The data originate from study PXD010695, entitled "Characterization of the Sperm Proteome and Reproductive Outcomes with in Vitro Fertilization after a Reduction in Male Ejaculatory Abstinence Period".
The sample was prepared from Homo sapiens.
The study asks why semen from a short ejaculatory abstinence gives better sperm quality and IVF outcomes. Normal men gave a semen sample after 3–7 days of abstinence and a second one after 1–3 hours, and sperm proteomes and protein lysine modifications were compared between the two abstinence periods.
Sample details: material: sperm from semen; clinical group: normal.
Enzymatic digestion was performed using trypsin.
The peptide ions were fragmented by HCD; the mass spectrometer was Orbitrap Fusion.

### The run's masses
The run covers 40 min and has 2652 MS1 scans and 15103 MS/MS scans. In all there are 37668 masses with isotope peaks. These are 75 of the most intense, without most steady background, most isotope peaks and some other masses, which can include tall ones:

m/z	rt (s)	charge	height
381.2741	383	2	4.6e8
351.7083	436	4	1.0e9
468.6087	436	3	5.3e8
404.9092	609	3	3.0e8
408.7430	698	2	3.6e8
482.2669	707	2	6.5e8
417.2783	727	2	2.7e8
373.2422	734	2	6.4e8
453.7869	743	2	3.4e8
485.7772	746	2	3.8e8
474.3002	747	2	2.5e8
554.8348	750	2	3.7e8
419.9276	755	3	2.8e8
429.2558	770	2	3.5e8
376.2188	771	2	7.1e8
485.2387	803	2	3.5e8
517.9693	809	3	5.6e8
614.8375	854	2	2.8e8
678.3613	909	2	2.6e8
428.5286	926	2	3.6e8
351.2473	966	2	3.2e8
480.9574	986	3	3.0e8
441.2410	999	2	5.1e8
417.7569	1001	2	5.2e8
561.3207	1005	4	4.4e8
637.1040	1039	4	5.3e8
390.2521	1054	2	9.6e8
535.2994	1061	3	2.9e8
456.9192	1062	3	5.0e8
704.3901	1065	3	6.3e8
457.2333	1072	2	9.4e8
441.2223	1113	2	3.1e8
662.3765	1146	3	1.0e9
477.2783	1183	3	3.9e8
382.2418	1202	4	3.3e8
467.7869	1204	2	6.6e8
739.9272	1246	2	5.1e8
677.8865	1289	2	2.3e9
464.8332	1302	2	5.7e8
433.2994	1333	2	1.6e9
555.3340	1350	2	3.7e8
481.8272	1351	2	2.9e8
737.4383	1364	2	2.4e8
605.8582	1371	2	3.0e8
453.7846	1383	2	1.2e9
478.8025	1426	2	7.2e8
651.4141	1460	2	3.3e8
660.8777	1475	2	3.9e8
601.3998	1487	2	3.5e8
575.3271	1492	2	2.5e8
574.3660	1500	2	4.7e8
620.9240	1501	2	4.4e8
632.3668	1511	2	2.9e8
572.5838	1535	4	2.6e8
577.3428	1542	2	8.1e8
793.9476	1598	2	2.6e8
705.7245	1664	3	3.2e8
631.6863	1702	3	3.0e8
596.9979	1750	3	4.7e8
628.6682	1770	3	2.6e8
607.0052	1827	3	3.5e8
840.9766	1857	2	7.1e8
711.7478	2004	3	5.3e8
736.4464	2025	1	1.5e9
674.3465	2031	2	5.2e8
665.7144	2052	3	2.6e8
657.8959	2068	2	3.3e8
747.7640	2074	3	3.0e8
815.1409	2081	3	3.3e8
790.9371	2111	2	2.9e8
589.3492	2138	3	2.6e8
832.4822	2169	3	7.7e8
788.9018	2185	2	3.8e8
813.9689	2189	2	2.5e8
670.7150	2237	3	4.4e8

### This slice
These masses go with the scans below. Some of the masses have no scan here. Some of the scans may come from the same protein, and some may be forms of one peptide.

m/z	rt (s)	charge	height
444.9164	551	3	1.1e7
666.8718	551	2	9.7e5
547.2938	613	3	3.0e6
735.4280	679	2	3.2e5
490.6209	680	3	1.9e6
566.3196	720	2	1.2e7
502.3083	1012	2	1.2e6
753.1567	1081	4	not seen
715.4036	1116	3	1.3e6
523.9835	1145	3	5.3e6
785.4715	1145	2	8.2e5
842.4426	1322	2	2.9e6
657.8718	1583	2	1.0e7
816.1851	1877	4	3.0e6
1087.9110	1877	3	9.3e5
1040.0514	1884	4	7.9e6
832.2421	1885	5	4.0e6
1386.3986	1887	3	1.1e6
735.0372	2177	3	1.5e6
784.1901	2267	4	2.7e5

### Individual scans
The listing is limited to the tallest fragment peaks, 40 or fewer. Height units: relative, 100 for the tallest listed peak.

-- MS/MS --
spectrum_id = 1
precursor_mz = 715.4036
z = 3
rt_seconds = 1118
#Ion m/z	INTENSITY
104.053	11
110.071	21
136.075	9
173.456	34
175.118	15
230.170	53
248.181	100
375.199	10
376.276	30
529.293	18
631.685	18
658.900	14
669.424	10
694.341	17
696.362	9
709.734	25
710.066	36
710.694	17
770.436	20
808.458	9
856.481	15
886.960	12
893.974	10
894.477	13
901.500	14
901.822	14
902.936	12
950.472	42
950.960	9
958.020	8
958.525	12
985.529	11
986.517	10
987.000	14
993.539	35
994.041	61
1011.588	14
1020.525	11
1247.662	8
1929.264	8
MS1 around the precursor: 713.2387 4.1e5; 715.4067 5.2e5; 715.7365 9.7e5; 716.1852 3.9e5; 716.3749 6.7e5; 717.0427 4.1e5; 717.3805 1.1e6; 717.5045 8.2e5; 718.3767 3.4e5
Proposed peptide: [+229.1629]-NGQIQYSIGGPNPGRK[+229.1629] - 90%
From: NHL repeat-containing protein 2 (NHLRC2, Q8NBF2)
Interpreted peaks: immonium Y at 136.075; whole tag at 230.170; y1+ at 376.276; b3+ at 529.293; y4-NH3+ at 669.424; prec-NH3+++ at 709.734; prec-NH3+++ isotope at 710.066; b5+ at 770.436; y13++ at 808.458; y8+ at 1011.588; b7+ at 1020.525; b10+ at 1247.662

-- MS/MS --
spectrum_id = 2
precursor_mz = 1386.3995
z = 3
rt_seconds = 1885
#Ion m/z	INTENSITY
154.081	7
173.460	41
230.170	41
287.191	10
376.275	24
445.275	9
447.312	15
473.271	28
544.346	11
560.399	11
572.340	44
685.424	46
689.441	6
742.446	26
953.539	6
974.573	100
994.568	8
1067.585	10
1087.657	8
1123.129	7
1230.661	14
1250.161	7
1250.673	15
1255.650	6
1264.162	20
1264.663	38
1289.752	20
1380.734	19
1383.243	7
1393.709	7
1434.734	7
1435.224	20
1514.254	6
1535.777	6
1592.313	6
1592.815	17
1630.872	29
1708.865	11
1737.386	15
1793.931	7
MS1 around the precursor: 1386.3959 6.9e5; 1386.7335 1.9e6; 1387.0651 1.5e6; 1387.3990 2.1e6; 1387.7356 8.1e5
Proposed peptide: [+229.1629]-GWVLGPNNYYSFASQQQK[+229.1629]PEDTTIPSTELAK[+229.1629] - 99%
From: 26S proteasome non-ATPase regulatory subunit 8 (PSMD8, P48556)
Interpreted peaks: whole tag at 230.170; b1+ at 287.191; y1+ at 376.275; a2+ at 445.275; y2+ at 447.312; b2+ at 473.271; a3+ at 544.346; y3+ at 560.399; b3+ at 572.340; b4+ at 685.424; y4+ at 689.441; b5+ at 742.446; b7+ at 953.539; y7+ at 974.573; y14++ at 994.568; b8+ at 1067.585; y8+ at 1087.657; b18-NH3++ at 1255.650; b18++ at 1264.162; b18++ isotope at 1264.663; y10+ at 1289.752; prec-NH3+++ at 1380.734; b10+ at 1393.709; b21++ at 1434.734; b21++ isotope at 1435.224; b23++ at 1535.777; b24++ at 1592.313; b24++ isotope at 1592.815; y13+ at 1630.872

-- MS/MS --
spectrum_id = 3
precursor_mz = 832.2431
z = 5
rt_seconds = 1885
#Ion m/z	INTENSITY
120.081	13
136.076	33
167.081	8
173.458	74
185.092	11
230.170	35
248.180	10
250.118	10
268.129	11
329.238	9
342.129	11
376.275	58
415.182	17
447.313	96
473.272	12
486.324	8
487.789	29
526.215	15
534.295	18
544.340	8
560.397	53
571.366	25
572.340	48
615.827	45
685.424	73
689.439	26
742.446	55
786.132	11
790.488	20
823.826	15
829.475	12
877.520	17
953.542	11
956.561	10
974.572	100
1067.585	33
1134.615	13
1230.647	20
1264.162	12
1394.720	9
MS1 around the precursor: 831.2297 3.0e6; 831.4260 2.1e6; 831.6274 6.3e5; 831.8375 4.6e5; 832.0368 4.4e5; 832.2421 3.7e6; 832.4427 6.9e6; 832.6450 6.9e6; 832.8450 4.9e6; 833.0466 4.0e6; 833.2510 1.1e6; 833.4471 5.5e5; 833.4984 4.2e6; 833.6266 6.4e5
The same neutral mass as scan 2, in a different charge state and at about the same time. Shared peaks include that scan's b7+, b8+, b18++, y1+, y2+, y3+, y4+ and y7+.
Proposed peptide: [+229.1629]-GWVLGPNNYYSFASQQQK[+229.1629]PEDTTIPSTELAK[+229.1629] - 99%
From: 26S proteasome non-ATPase regulatory subunit 8 (PSMD8, P48556)
Interpreted peaks: immonium F at 120.081; immonium Y at 136.076; int. PS-H2O at 167.081; int. PS at 185.092; whole tag at 230.170; int. PED at 342.129; y1+ at 376.275; int. PSTE at 415.182; y2+ at 447.313; b2+ at 473.272; int. QK[+229.1629] at 486.324; y7++ at 487.789; y3+ at 560.397; b3+ at 572.340; b4+ at 685.424; y4+ at 689.439; b5+ at 742.446; y5+ at 790.488; y6+ at 877.520; b7+ at 953.542; y7-H2O+ at 956.561; y7+ at 974.572; b8+ at 1067.585; b9+ at 1230.647; b18++ at 1264.162

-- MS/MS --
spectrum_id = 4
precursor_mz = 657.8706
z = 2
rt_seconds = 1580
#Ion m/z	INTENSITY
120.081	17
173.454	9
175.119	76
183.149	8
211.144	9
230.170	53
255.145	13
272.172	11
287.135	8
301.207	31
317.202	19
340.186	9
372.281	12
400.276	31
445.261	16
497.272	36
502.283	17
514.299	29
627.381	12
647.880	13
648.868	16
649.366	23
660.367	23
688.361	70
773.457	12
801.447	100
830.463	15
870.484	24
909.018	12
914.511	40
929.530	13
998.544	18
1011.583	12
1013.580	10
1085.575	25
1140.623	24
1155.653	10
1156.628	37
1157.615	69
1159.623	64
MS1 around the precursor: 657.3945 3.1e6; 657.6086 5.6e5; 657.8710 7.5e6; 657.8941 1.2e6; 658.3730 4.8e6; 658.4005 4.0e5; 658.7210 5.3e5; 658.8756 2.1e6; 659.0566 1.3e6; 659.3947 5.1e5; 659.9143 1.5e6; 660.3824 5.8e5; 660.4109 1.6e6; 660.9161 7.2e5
Proposed peptide: [+229.1629]-SQGWLPLER - 99%
From: Protein SPATA31F1 (SPATA31F1, Q6ZU69)
Interpreted peaks: y1+ at 175.119; int. LP-CO at 183.149; int. LP at 211.144; whole tag at 230.170; y2-NH3+ at 287.135; b1+ at 317.202; int. PLE at 340.186; b2+ at 445.261; y4-NH3+ at 497.272; b3+ at 502.283; y4+ at 514.299; y5+ at 627.381; prec-H2O++ at 648.868; prec-NH3++ at 649.366; a4+ at 660.367; b4+ at 688.361; a5+ at 773.457; b5+ at 801.447; y7+ at 870.484; y8+ at 998.544; b7+ at 1011.583; b8+ at 1140.623
Probably co-isolated: [+229.1629]-AVPEGFVIPR, charge 2, m/z 657.39; its peaks: y2+ at 272.172; b2+ at 400.276; b6+ at 830.463; y8+ at 914.511; b7+ at 929.530; y9+ at 1013.580

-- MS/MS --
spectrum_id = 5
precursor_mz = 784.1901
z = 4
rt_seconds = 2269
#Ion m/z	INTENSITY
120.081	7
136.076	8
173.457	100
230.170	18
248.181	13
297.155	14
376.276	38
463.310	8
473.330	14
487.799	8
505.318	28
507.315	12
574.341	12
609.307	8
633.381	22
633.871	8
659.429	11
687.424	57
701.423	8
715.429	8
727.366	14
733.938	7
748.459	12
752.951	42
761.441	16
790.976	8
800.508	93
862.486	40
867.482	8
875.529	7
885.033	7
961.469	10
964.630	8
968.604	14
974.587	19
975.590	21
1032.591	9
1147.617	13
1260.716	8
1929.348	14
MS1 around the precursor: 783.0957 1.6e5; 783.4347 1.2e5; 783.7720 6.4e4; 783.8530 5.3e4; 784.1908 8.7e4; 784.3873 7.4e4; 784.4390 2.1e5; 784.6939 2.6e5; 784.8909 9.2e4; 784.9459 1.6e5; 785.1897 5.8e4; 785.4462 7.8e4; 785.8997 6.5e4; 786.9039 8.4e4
Proposed peptide: [+229.1629]-SLSGLLPAQTSLEYALLDAVTQQEK[+229.1629] - 99%
From: NHL repeat-containing protein 2 (NHLRC2, Q8NBF2)
Interpreted peaks: immonium Y at 136.076; whole tag at 230.170; int. PAQ at 297.155; y1+ at 376.276; y2+ at 505.318; b4+ at 574.341; y3+ at 633.381; a5+ at 659.429; b5+ at 687.424; y4+ at 761.441; b6+ at 800.508; y5+ at 862.486; b8+ at 968.604; y7+ at 1032.591; y8+ at 1147.617; y9+ at 1260.716

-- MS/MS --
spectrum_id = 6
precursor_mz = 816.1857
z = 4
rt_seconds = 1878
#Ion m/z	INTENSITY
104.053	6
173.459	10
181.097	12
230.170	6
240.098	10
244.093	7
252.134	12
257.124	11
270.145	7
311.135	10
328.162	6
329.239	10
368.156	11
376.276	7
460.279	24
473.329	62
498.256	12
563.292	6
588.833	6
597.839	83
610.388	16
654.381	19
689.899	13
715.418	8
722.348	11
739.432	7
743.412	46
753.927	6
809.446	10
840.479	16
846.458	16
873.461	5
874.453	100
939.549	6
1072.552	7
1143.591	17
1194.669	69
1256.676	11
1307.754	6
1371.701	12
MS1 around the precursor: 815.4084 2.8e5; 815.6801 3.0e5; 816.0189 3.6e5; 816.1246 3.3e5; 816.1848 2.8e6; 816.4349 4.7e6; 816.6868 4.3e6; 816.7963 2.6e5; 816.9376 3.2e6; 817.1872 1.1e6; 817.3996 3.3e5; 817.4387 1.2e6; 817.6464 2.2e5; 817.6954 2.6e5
Proposed peptide: [+229.1629]-VMPWMPTALDQQQQALPGTVTEHPK[+229.1629] - 99%
From: Protein SPATA31F1 (SPATA31F1, Q6ZU69) (or a close relative)
Interpreted peaks: immonium M at 104.053; whole tag at 230.170; int. DQ at 244.093; int. PTA-H2O at 252.134; int. QQ at 257.124; int. PTA at 270.145; int. QQA at 328.162; b1+ at 329.239; int. TEH at 368.156; y1+ at 376.276; b2+ at 460.279; y2+ at 473.329; int. PTALD at 498.256; y9-H2O++ at 588.833; y9++ at 597.839; y3+ at 610.388; y10++ at 654.381; y11++ at 689.899; a4+ at 715.418; y4+ at 739.432; b4+ at 743.412; y12++ at 753.927; y13-NH3++ at 809.446; y5+ at 840.479; a5+ at 846.458; b5+ at 874.453; y6+ at 939.549; b7+ at 1072.552; b8+ at 1143.591; y9+ at 1194.669; b9+ at 1256.676; y10+ at 1307.754; b10+ at 1371.701

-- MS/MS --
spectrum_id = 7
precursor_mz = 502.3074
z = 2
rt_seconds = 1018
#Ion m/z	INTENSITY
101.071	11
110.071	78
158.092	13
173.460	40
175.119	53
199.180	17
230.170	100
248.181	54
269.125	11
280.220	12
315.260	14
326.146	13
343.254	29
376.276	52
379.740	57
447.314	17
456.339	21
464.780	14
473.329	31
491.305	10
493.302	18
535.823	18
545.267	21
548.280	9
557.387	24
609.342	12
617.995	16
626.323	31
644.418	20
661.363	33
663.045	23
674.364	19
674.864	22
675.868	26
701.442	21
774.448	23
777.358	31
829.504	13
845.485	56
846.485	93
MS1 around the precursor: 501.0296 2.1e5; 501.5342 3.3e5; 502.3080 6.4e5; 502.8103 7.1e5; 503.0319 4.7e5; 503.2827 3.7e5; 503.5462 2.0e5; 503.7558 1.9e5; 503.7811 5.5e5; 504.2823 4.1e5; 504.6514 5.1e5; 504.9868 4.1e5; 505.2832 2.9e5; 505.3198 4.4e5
Proposed peptide: [+229.1629]-LLTSGQR - 90%
From: Rho guanine nucleotide exchange factor 10-like protein (ARHGEF10L, Q9HCE6)
Interpreted peaks: immonium Q at 101.071; y1-NH3+ at 158.092; y1+ at 175.119; whole tag at 230.170; a1+ at 315.260; b1+ at 343.254; b2+ at 456.339; prec-H2O++ at 493.302; y5+ at 548.280; b3+ at 557.387; b4+ at 644.418; y6+ at 661.363; b5+ at 701.442; b6+ at 829.504

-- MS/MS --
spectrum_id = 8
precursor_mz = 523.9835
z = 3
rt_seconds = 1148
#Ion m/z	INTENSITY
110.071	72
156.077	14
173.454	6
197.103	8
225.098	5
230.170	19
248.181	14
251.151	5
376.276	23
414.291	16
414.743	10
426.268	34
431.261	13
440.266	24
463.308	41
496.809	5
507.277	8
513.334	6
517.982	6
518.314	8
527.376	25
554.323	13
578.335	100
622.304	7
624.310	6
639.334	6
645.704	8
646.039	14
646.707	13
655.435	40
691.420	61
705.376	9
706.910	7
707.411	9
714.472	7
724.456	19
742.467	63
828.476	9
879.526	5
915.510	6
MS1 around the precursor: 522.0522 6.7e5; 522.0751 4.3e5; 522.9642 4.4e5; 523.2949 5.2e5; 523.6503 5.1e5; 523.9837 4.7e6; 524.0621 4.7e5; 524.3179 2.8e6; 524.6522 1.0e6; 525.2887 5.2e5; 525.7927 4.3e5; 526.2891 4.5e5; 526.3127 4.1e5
Proposed peptide: [+229.1629]-AILQSHIDSK[+229.1629] - 99%
From: Protein SPATA31F1 (SPATA31F1, Q6ZU69) (or a close relative)
Interpreted peaks: immonium H at 110.071; int. SH-CO at 197.103; int. SH at 225.098; whole tag at 230.170; int. HI at 251.151; y1+ at 376.276; b2+ at 414.291; y5++ at 414.743; b6-H2O++ at 431.261; b6++ at 440.266; y2+ at 463.308; b7++ at 496.809; prec-H2O+++ at 517.982; prec-NH3+++ at 518.314; b3+ at 527.376; b8++ at 554.323; y3+ at 578.335; b4+ at 655.435; y4+ at 691.420; a5+ at 714.472; b5-H2O+ at 724.456; b5+ at 742.467; y5+ at 828.476; b6+ at 879.526; y6+ at 915.510

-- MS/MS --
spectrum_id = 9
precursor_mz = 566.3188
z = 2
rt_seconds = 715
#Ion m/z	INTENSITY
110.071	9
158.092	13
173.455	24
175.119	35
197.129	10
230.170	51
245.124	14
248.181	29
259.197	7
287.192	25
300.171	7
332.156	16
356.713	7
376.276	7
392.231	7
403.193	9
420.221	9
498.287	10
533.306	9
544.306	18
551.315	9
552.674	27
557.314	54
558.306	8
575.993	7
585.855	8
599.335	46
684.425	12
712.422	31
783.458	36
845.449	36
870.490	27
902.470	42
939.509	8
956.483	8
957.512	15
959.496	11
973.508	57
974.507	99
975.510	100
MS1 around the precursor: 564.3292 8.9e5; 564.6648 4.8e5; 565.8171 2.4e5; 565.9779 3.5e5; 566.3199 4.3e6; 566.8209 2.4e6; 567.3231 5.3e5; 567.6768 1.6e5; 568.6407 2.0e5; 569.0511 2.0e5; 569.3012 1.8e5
Proposed peptide: [+229.1629]-GPNTIASSR - 99%
From: Protein SPATA31F1 (SPATA31F1, Q6ZU69)
Interpreted peaks: y1-NH3+ at 158.092; y1+ at 175.119; whole tag at 230.170; y2-NH3+ at 245.124; a1+ at 259.197; b1+ at 287.192; y3-NH3+ at 332.156; y4-NH3+ at 403.193; y4+ at 420.221; b3+ at 498.287; y5+ at 533.306; prec-H2O++ at 557.314; b4+ at 599.335; a5+ at 684.425; b5+ at 712.422; b6+ at 783.458; y8+ at 845.449; b7+ at 870.490; b8-H2O+ at 939.509

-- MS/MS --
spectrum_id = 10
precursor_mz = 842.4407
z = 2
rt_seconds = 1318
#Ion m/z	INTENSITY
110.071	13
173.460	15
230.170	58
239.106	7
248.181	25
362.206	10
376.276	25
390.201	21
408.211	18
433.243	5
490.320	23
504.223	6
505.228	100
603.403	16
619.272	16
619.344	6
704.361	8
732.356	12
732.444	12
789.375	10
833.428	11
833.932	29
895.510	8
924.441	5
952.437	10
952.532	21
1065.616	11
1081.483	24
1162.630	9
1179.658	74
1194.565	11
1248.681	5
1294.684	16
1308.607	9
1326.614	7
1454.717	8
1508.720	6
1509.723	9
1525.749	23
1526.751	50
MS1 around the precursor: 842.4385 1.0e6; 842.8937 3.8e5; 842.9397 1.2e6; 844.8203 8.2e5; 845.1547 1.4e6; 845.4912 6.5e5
Proposed peptide: [+229.1629]-C[+57.0215]N[+0.9840]NLGYEINK[+229.1629] - 99%
From: Lipoprotein lipase (LPL, P06858)
Interpreted peaks: whole tag at 230.170; a1+ at 362.206; y1+ at 376.276; b1+ at 390.201; y2+ at 490.320; b2+ at 505.228; y3+ at 603.403; b3+ at 619.272; a4+ at 704.361; b4+ at 732.356; y4+ at 732.444; b5+ at 789.375; prec-NH3++ at 833.932; y5+ at 895.510; a6+ at 924.441; b6+ at 952.437; y6+ at 952.532; y7+ at 1065.616; b7+ at 1081.483; y8-NH3+ at 1162.630; y8+ at 1179.658; b8+ at 1194.565; y9+ at 1294.684; b9+ at 1308.607

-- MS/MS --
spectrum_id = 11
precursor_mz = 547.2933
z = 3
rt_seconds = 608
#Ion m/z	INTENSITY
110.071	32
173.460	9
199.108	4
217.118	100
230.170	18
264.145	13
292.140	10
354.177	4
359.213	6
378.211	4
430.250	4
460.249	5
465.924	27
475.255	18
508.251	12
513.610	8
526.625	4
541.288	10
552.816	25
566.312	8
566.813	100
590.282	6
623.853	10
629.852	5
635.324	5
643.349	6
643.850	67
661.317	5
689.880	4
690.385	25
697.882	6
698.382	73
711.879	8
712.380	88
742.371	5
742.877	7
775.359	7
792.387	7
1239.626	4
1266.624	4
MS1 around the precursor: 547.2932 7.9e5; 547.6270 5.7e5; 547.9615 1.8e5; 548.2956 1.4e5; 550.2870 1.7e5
Proposed peptide: [+229.1629]-EAC[+57.0215]ANK[+229.1629]PGHPT - 99%
From: Protein SPATA31F1 (SPATA31F1, Q6ZU69)
Interpreted peaks: immonium H at 110.071; y2-H2O+ at 199.108; y2+ at 217.118; whole tag at 230.170; int. PGH at 292.140; y3+ at 354.177; b1+ at 359.213; b2+ at 430.250; y5+ at 508.251; prec-H2O+++ at 541.288; b6++ at 566.813; b3+ at 590.282; b8++ at 643.850; b4+ at 661.317; b9++ at 712.380; b5+ at 775.359

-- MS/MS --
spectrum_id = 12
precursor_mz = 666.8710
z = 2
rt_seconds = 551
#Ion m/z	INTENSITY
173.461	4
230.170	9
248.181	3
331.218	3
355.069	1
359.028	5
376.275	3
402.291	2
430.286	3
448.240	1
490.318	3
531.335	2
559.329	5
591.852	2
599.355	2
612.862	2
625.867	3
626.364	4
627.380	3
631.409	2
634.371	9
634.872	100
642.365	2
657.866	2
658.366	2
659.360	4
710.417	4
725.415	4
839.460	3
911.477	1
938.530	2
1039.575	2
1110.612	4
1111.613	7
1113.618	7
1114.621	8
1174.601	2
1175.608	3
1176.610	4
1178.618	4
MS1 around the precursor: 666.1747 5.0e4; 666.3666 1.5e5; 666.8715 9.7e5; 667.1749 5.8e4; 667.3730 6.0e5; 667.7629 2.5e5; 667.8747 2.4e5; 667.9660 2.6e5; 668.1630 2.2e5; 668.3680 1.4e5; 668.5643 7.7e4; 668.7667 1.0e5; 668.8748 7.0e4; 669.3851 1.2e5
Proposed peptide: [+229.1629]-TVEM[+15.9949]HNK[+229.1629] - 90%
From: Hexokinase-1 (HK1, P19367)
Interpreted peaks: whole tag at 230.170; b1+ at 331.218; y1+ at 376.275; a2+ at 402.291; b2+ at 430.286; y2+ at 490.318; a3+ at 531.335; b3+ at 559.329; y3+ at 627.380; prec-CH4SO++ at 634.872; b4-CH4SO+ at 642.365; prec-H2O++ at 657.866; prec-H2O++ isotope at 658.366; y4-CH4SO+ at 710.417; y5-CH4SO+ at 839.460; y6-CH4SO+ at 938.530

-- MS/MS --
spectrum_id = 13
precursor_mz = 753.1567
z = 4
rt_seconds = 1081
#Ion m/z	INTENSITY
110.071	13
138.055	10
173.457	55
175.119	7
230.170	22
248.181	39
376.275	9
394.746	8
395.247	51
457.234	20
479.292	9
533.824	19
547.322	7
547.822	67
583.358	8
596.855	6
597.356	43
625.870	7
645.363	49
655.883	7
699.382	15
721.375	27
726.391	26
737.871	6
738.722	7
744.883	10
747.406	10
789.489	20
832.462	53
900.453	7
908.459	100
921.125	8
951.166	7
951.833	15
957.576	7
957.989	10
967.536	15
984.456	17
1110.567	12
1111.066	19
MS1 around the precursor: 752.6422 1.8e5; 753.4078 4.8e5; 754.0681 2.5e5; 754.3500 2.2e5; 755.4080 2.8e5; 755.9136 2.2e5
Proposed peptide: [+229.1629]-SK[+229.1629]DPAHVPMLAGNREDPEETK[+229.1629] as its M+1 isotope - 90%
From: Protein SPATA31F1 (SPATA31F1, Q6ZU69)
Interpreted peaks: immonium H at 110.071; whole tag at 230.170; y1+ at 376.275; b3++ at 395.247; b5++ at 479.292; b6++ at 547.822; b7++ at 597.356; b16+++ at 726.391; y11++ at 737.871; b3+ at 789.489; y5+ at 832.462; y14++ at 908.459; b5+ at 957.576; y15++ at 957.989; y18++ at 1110.567; y18++ isotope at 1111.066

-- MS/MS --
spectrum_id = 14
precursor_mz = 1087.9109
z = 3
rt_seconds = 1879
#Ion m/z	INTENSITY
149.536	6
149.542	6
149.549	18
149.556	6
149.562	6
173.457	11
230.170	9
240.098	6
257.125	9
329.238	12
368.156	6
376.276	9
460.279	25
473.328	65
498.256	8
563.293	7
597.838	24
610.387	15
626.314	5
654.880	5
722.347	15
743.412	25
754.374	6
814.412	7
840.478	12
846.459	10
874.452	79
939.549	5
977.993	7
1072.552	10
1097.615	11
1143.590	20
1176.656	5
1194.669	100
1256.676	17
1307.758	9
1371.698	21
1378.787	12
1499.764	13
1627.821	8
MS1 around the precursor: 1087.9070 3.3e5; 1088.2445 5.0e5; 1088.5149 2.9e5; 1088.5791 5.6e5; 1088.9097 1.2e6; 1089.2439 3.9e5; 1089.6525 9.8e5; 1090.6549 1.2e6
The same neutral mass as scan 6, at another charge and at about the same time. Shared peaks include that scan's y1+, y2+, y3+, y5+, y6+, y9+, y9++ and y10+.
Proposed peptide: [+229.1629]-VMPWMPTALDQQQQALPGTVTEHPK[+229.1629] - 99%
From: Protein SPATA31F1 (SPATA31F1, Q6ZU69) (or a close relative)
Interpreted peaks: whole tag at 230.170; int. QQ at 257.125; b1+ at 329.238; int. TEH at 368.156; y1+ at 376.276; b2+ at 460.279; y2+ at 473.328; int. PTALD at 498.256; y9++ at 597.838; y3+ at 610.387; int. PTALDQ at 626.314; b4+ at 743.412; y5+ at 840.478; a5+ at 846.459; b5+ at 874.452; y6+ at 939.549; b7+ at 1072.552; y8+ at 1097.615; b8+ at 1143.590; y9-H2O+ at 1176.656; y9+ at 1194.669; b9+ at 1256.676; y10+ at 1307.758; b10+ at 1371.698; y11+ at 1378.787; b11+ at 1499.764; b12+ at 1627.821

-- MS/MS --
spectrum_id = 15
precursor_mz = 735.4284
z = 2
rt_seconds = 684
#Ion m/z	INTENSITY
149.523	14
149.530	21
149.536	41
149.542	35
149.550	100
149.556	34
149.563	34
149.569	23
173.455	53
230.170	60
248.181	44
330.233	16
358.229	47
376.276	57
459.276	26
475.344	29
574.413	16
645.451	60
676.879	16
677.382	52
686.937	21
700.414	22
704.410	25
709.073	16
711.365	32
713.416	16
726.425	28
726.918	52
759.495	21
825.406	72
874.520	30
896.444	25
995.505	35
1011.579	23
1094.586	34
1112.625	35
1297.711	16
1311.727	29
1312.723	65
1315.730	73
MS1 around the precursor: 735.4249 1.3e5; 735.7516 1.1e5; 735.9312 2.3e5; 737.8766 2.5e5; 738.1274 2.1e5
Proposed peptide: [+229.1629]-QTHN[+0.9840]NAVVK[+229.1629] - 90%; or [+229.1629]-QTHNN[+0.9840]AVVK[+229.1629] - 10%
The peaks do not settle the modification site.
From: Hexokinase-1 (HK1, P19367)
Interpreted peaks for the leading candidate: whole tag at 230.170; a1+ at 330.233; b1+ at 358.229; y1+ at 376.276; b2+ at 459.276; y2+ at 475.344; y3+ at 574.413; y4+ at 645.451; b4+ at 711.365; prec-H2O++ at 726.425; prec-NH3++ at 726.918; y5+ at 759.495; b5+ at 825.406; y6+ at 874.520; b6+ at 896.444; b7+ at 995.505; y7+ at 1011.579; b8+ at 1094.586; y8+ at 1112.625

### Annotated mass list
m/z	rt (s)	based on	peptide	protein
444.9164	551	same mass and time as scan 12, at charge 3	[+229.1629]-TVEM[+15.9949]HNK[+229.1629]	HK1
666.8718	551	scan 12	[+229.1629]-TVEM[+15.9949]HNK[+229.1629]	HK1
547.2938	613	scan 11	[+229.1629]-EAC[+57.0215]ANK[+229.1629]PGHPT	SPATA31F1
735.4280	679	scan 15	[+229.1629]-QTHN[+0.9840]NAVVK[+229.1629] (site uncertain)	HK1
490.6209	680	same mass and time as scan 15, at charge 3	[+229.1629]-QTHN[+0.9840]NAVVK[+229.1629] (site uncertain)	HK1
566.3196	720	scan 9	[+229.1629]-GPNTIASSR	SPATA31F1
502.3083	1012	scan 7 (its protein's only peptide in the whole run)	[+229.1629]-LLTSGQR	ARHGEF10L (rests on one peptide)
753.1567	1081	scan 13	[+229.1629]-SK[+229.1629]DPAHVPMLAGNREDPEETK[+229.1629] as its M+1 isotope	SPATA31F1
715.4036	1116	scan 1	[+229.1629]-NGQIQYSIGGPNPGRK[+229.1629]	NHLRC2
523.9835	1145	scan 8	[+229.1629]-AILQSHIDSK[+229.1629]	SPATA31F1 (or a close relative)
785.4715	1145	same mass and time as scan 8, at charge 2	[+229.1629]-AILQSHIDSK[+229.1629]	SPATA31F1 (or a close relative)
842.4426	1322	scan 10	[+229.1629]-C[+57.0215]N[+0.9840]NLGYEINK[+229.1629]	LPL
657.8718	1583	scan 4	[+229.1629]-SQGWLPLER	SPATA31F1
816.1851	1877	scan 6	[+229.1629]-VMPWMPTALDQQQQALPGTVTEHPK[+229.1629]	SPATA31F1 (or a close relative)
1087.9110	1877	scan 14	[+229.1629]-VMPWMPTALDQQQQALPGTVTEHPK[+229.1629]	SPATA31F1 (or a close relative)
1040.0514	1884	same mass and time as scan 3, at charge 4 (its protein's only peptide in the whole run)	[+229.1629]-GWVLGPNNYYSFASQQQK[+229.1629]PEDTTIPSTELAK[+229.1629]	PSMD8 (rests on one peptide)
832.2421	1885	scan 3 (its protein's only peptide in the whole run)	[+229.1629]-GWVLGPNNYYSFASQQQK[+229.1629]PEDTTIPSTELAK[+229.1629]	PSMD8 (rests on one peptide)
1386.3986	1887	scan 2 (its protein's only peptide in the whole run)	[+229.1629]-GWVLGPNNYYSFASQQQK[+229.1629]PEDTTIPSTELAK[+229.1629]	PSMD8 (rests on one peptide)
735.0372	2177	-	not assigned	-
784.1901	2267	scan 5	[+229.1629]-SLSGLLPAQTSLEYALLDAVTQQEK[+229.1629]	NHLRC2

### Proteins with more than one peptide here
- Scans 1 and 5: 2 peptides of NHL repeat-containing protein 2 (NHLRC2, Q8NBF2). These scans cover residues 10-34 and 254-269 of its 726 residues.
- Scans 4, 6, 8, 9, 11, 13 and 14: 6 peptides of Protein SPATA31F1 (SPATA31F1, Q6ZU69). These scans cover residues 84-92, 216-224, 674-683, 736-760, 1035-1055 and 1325-1335 of its 1335 residues. 2 of the peptides could also come from a close relative.
- Scans 12 and 15: 2 peptides of Hexokinase-1 (HK1, P19367). These scans cover residues 502-510 and 552-558 of its 917 residues.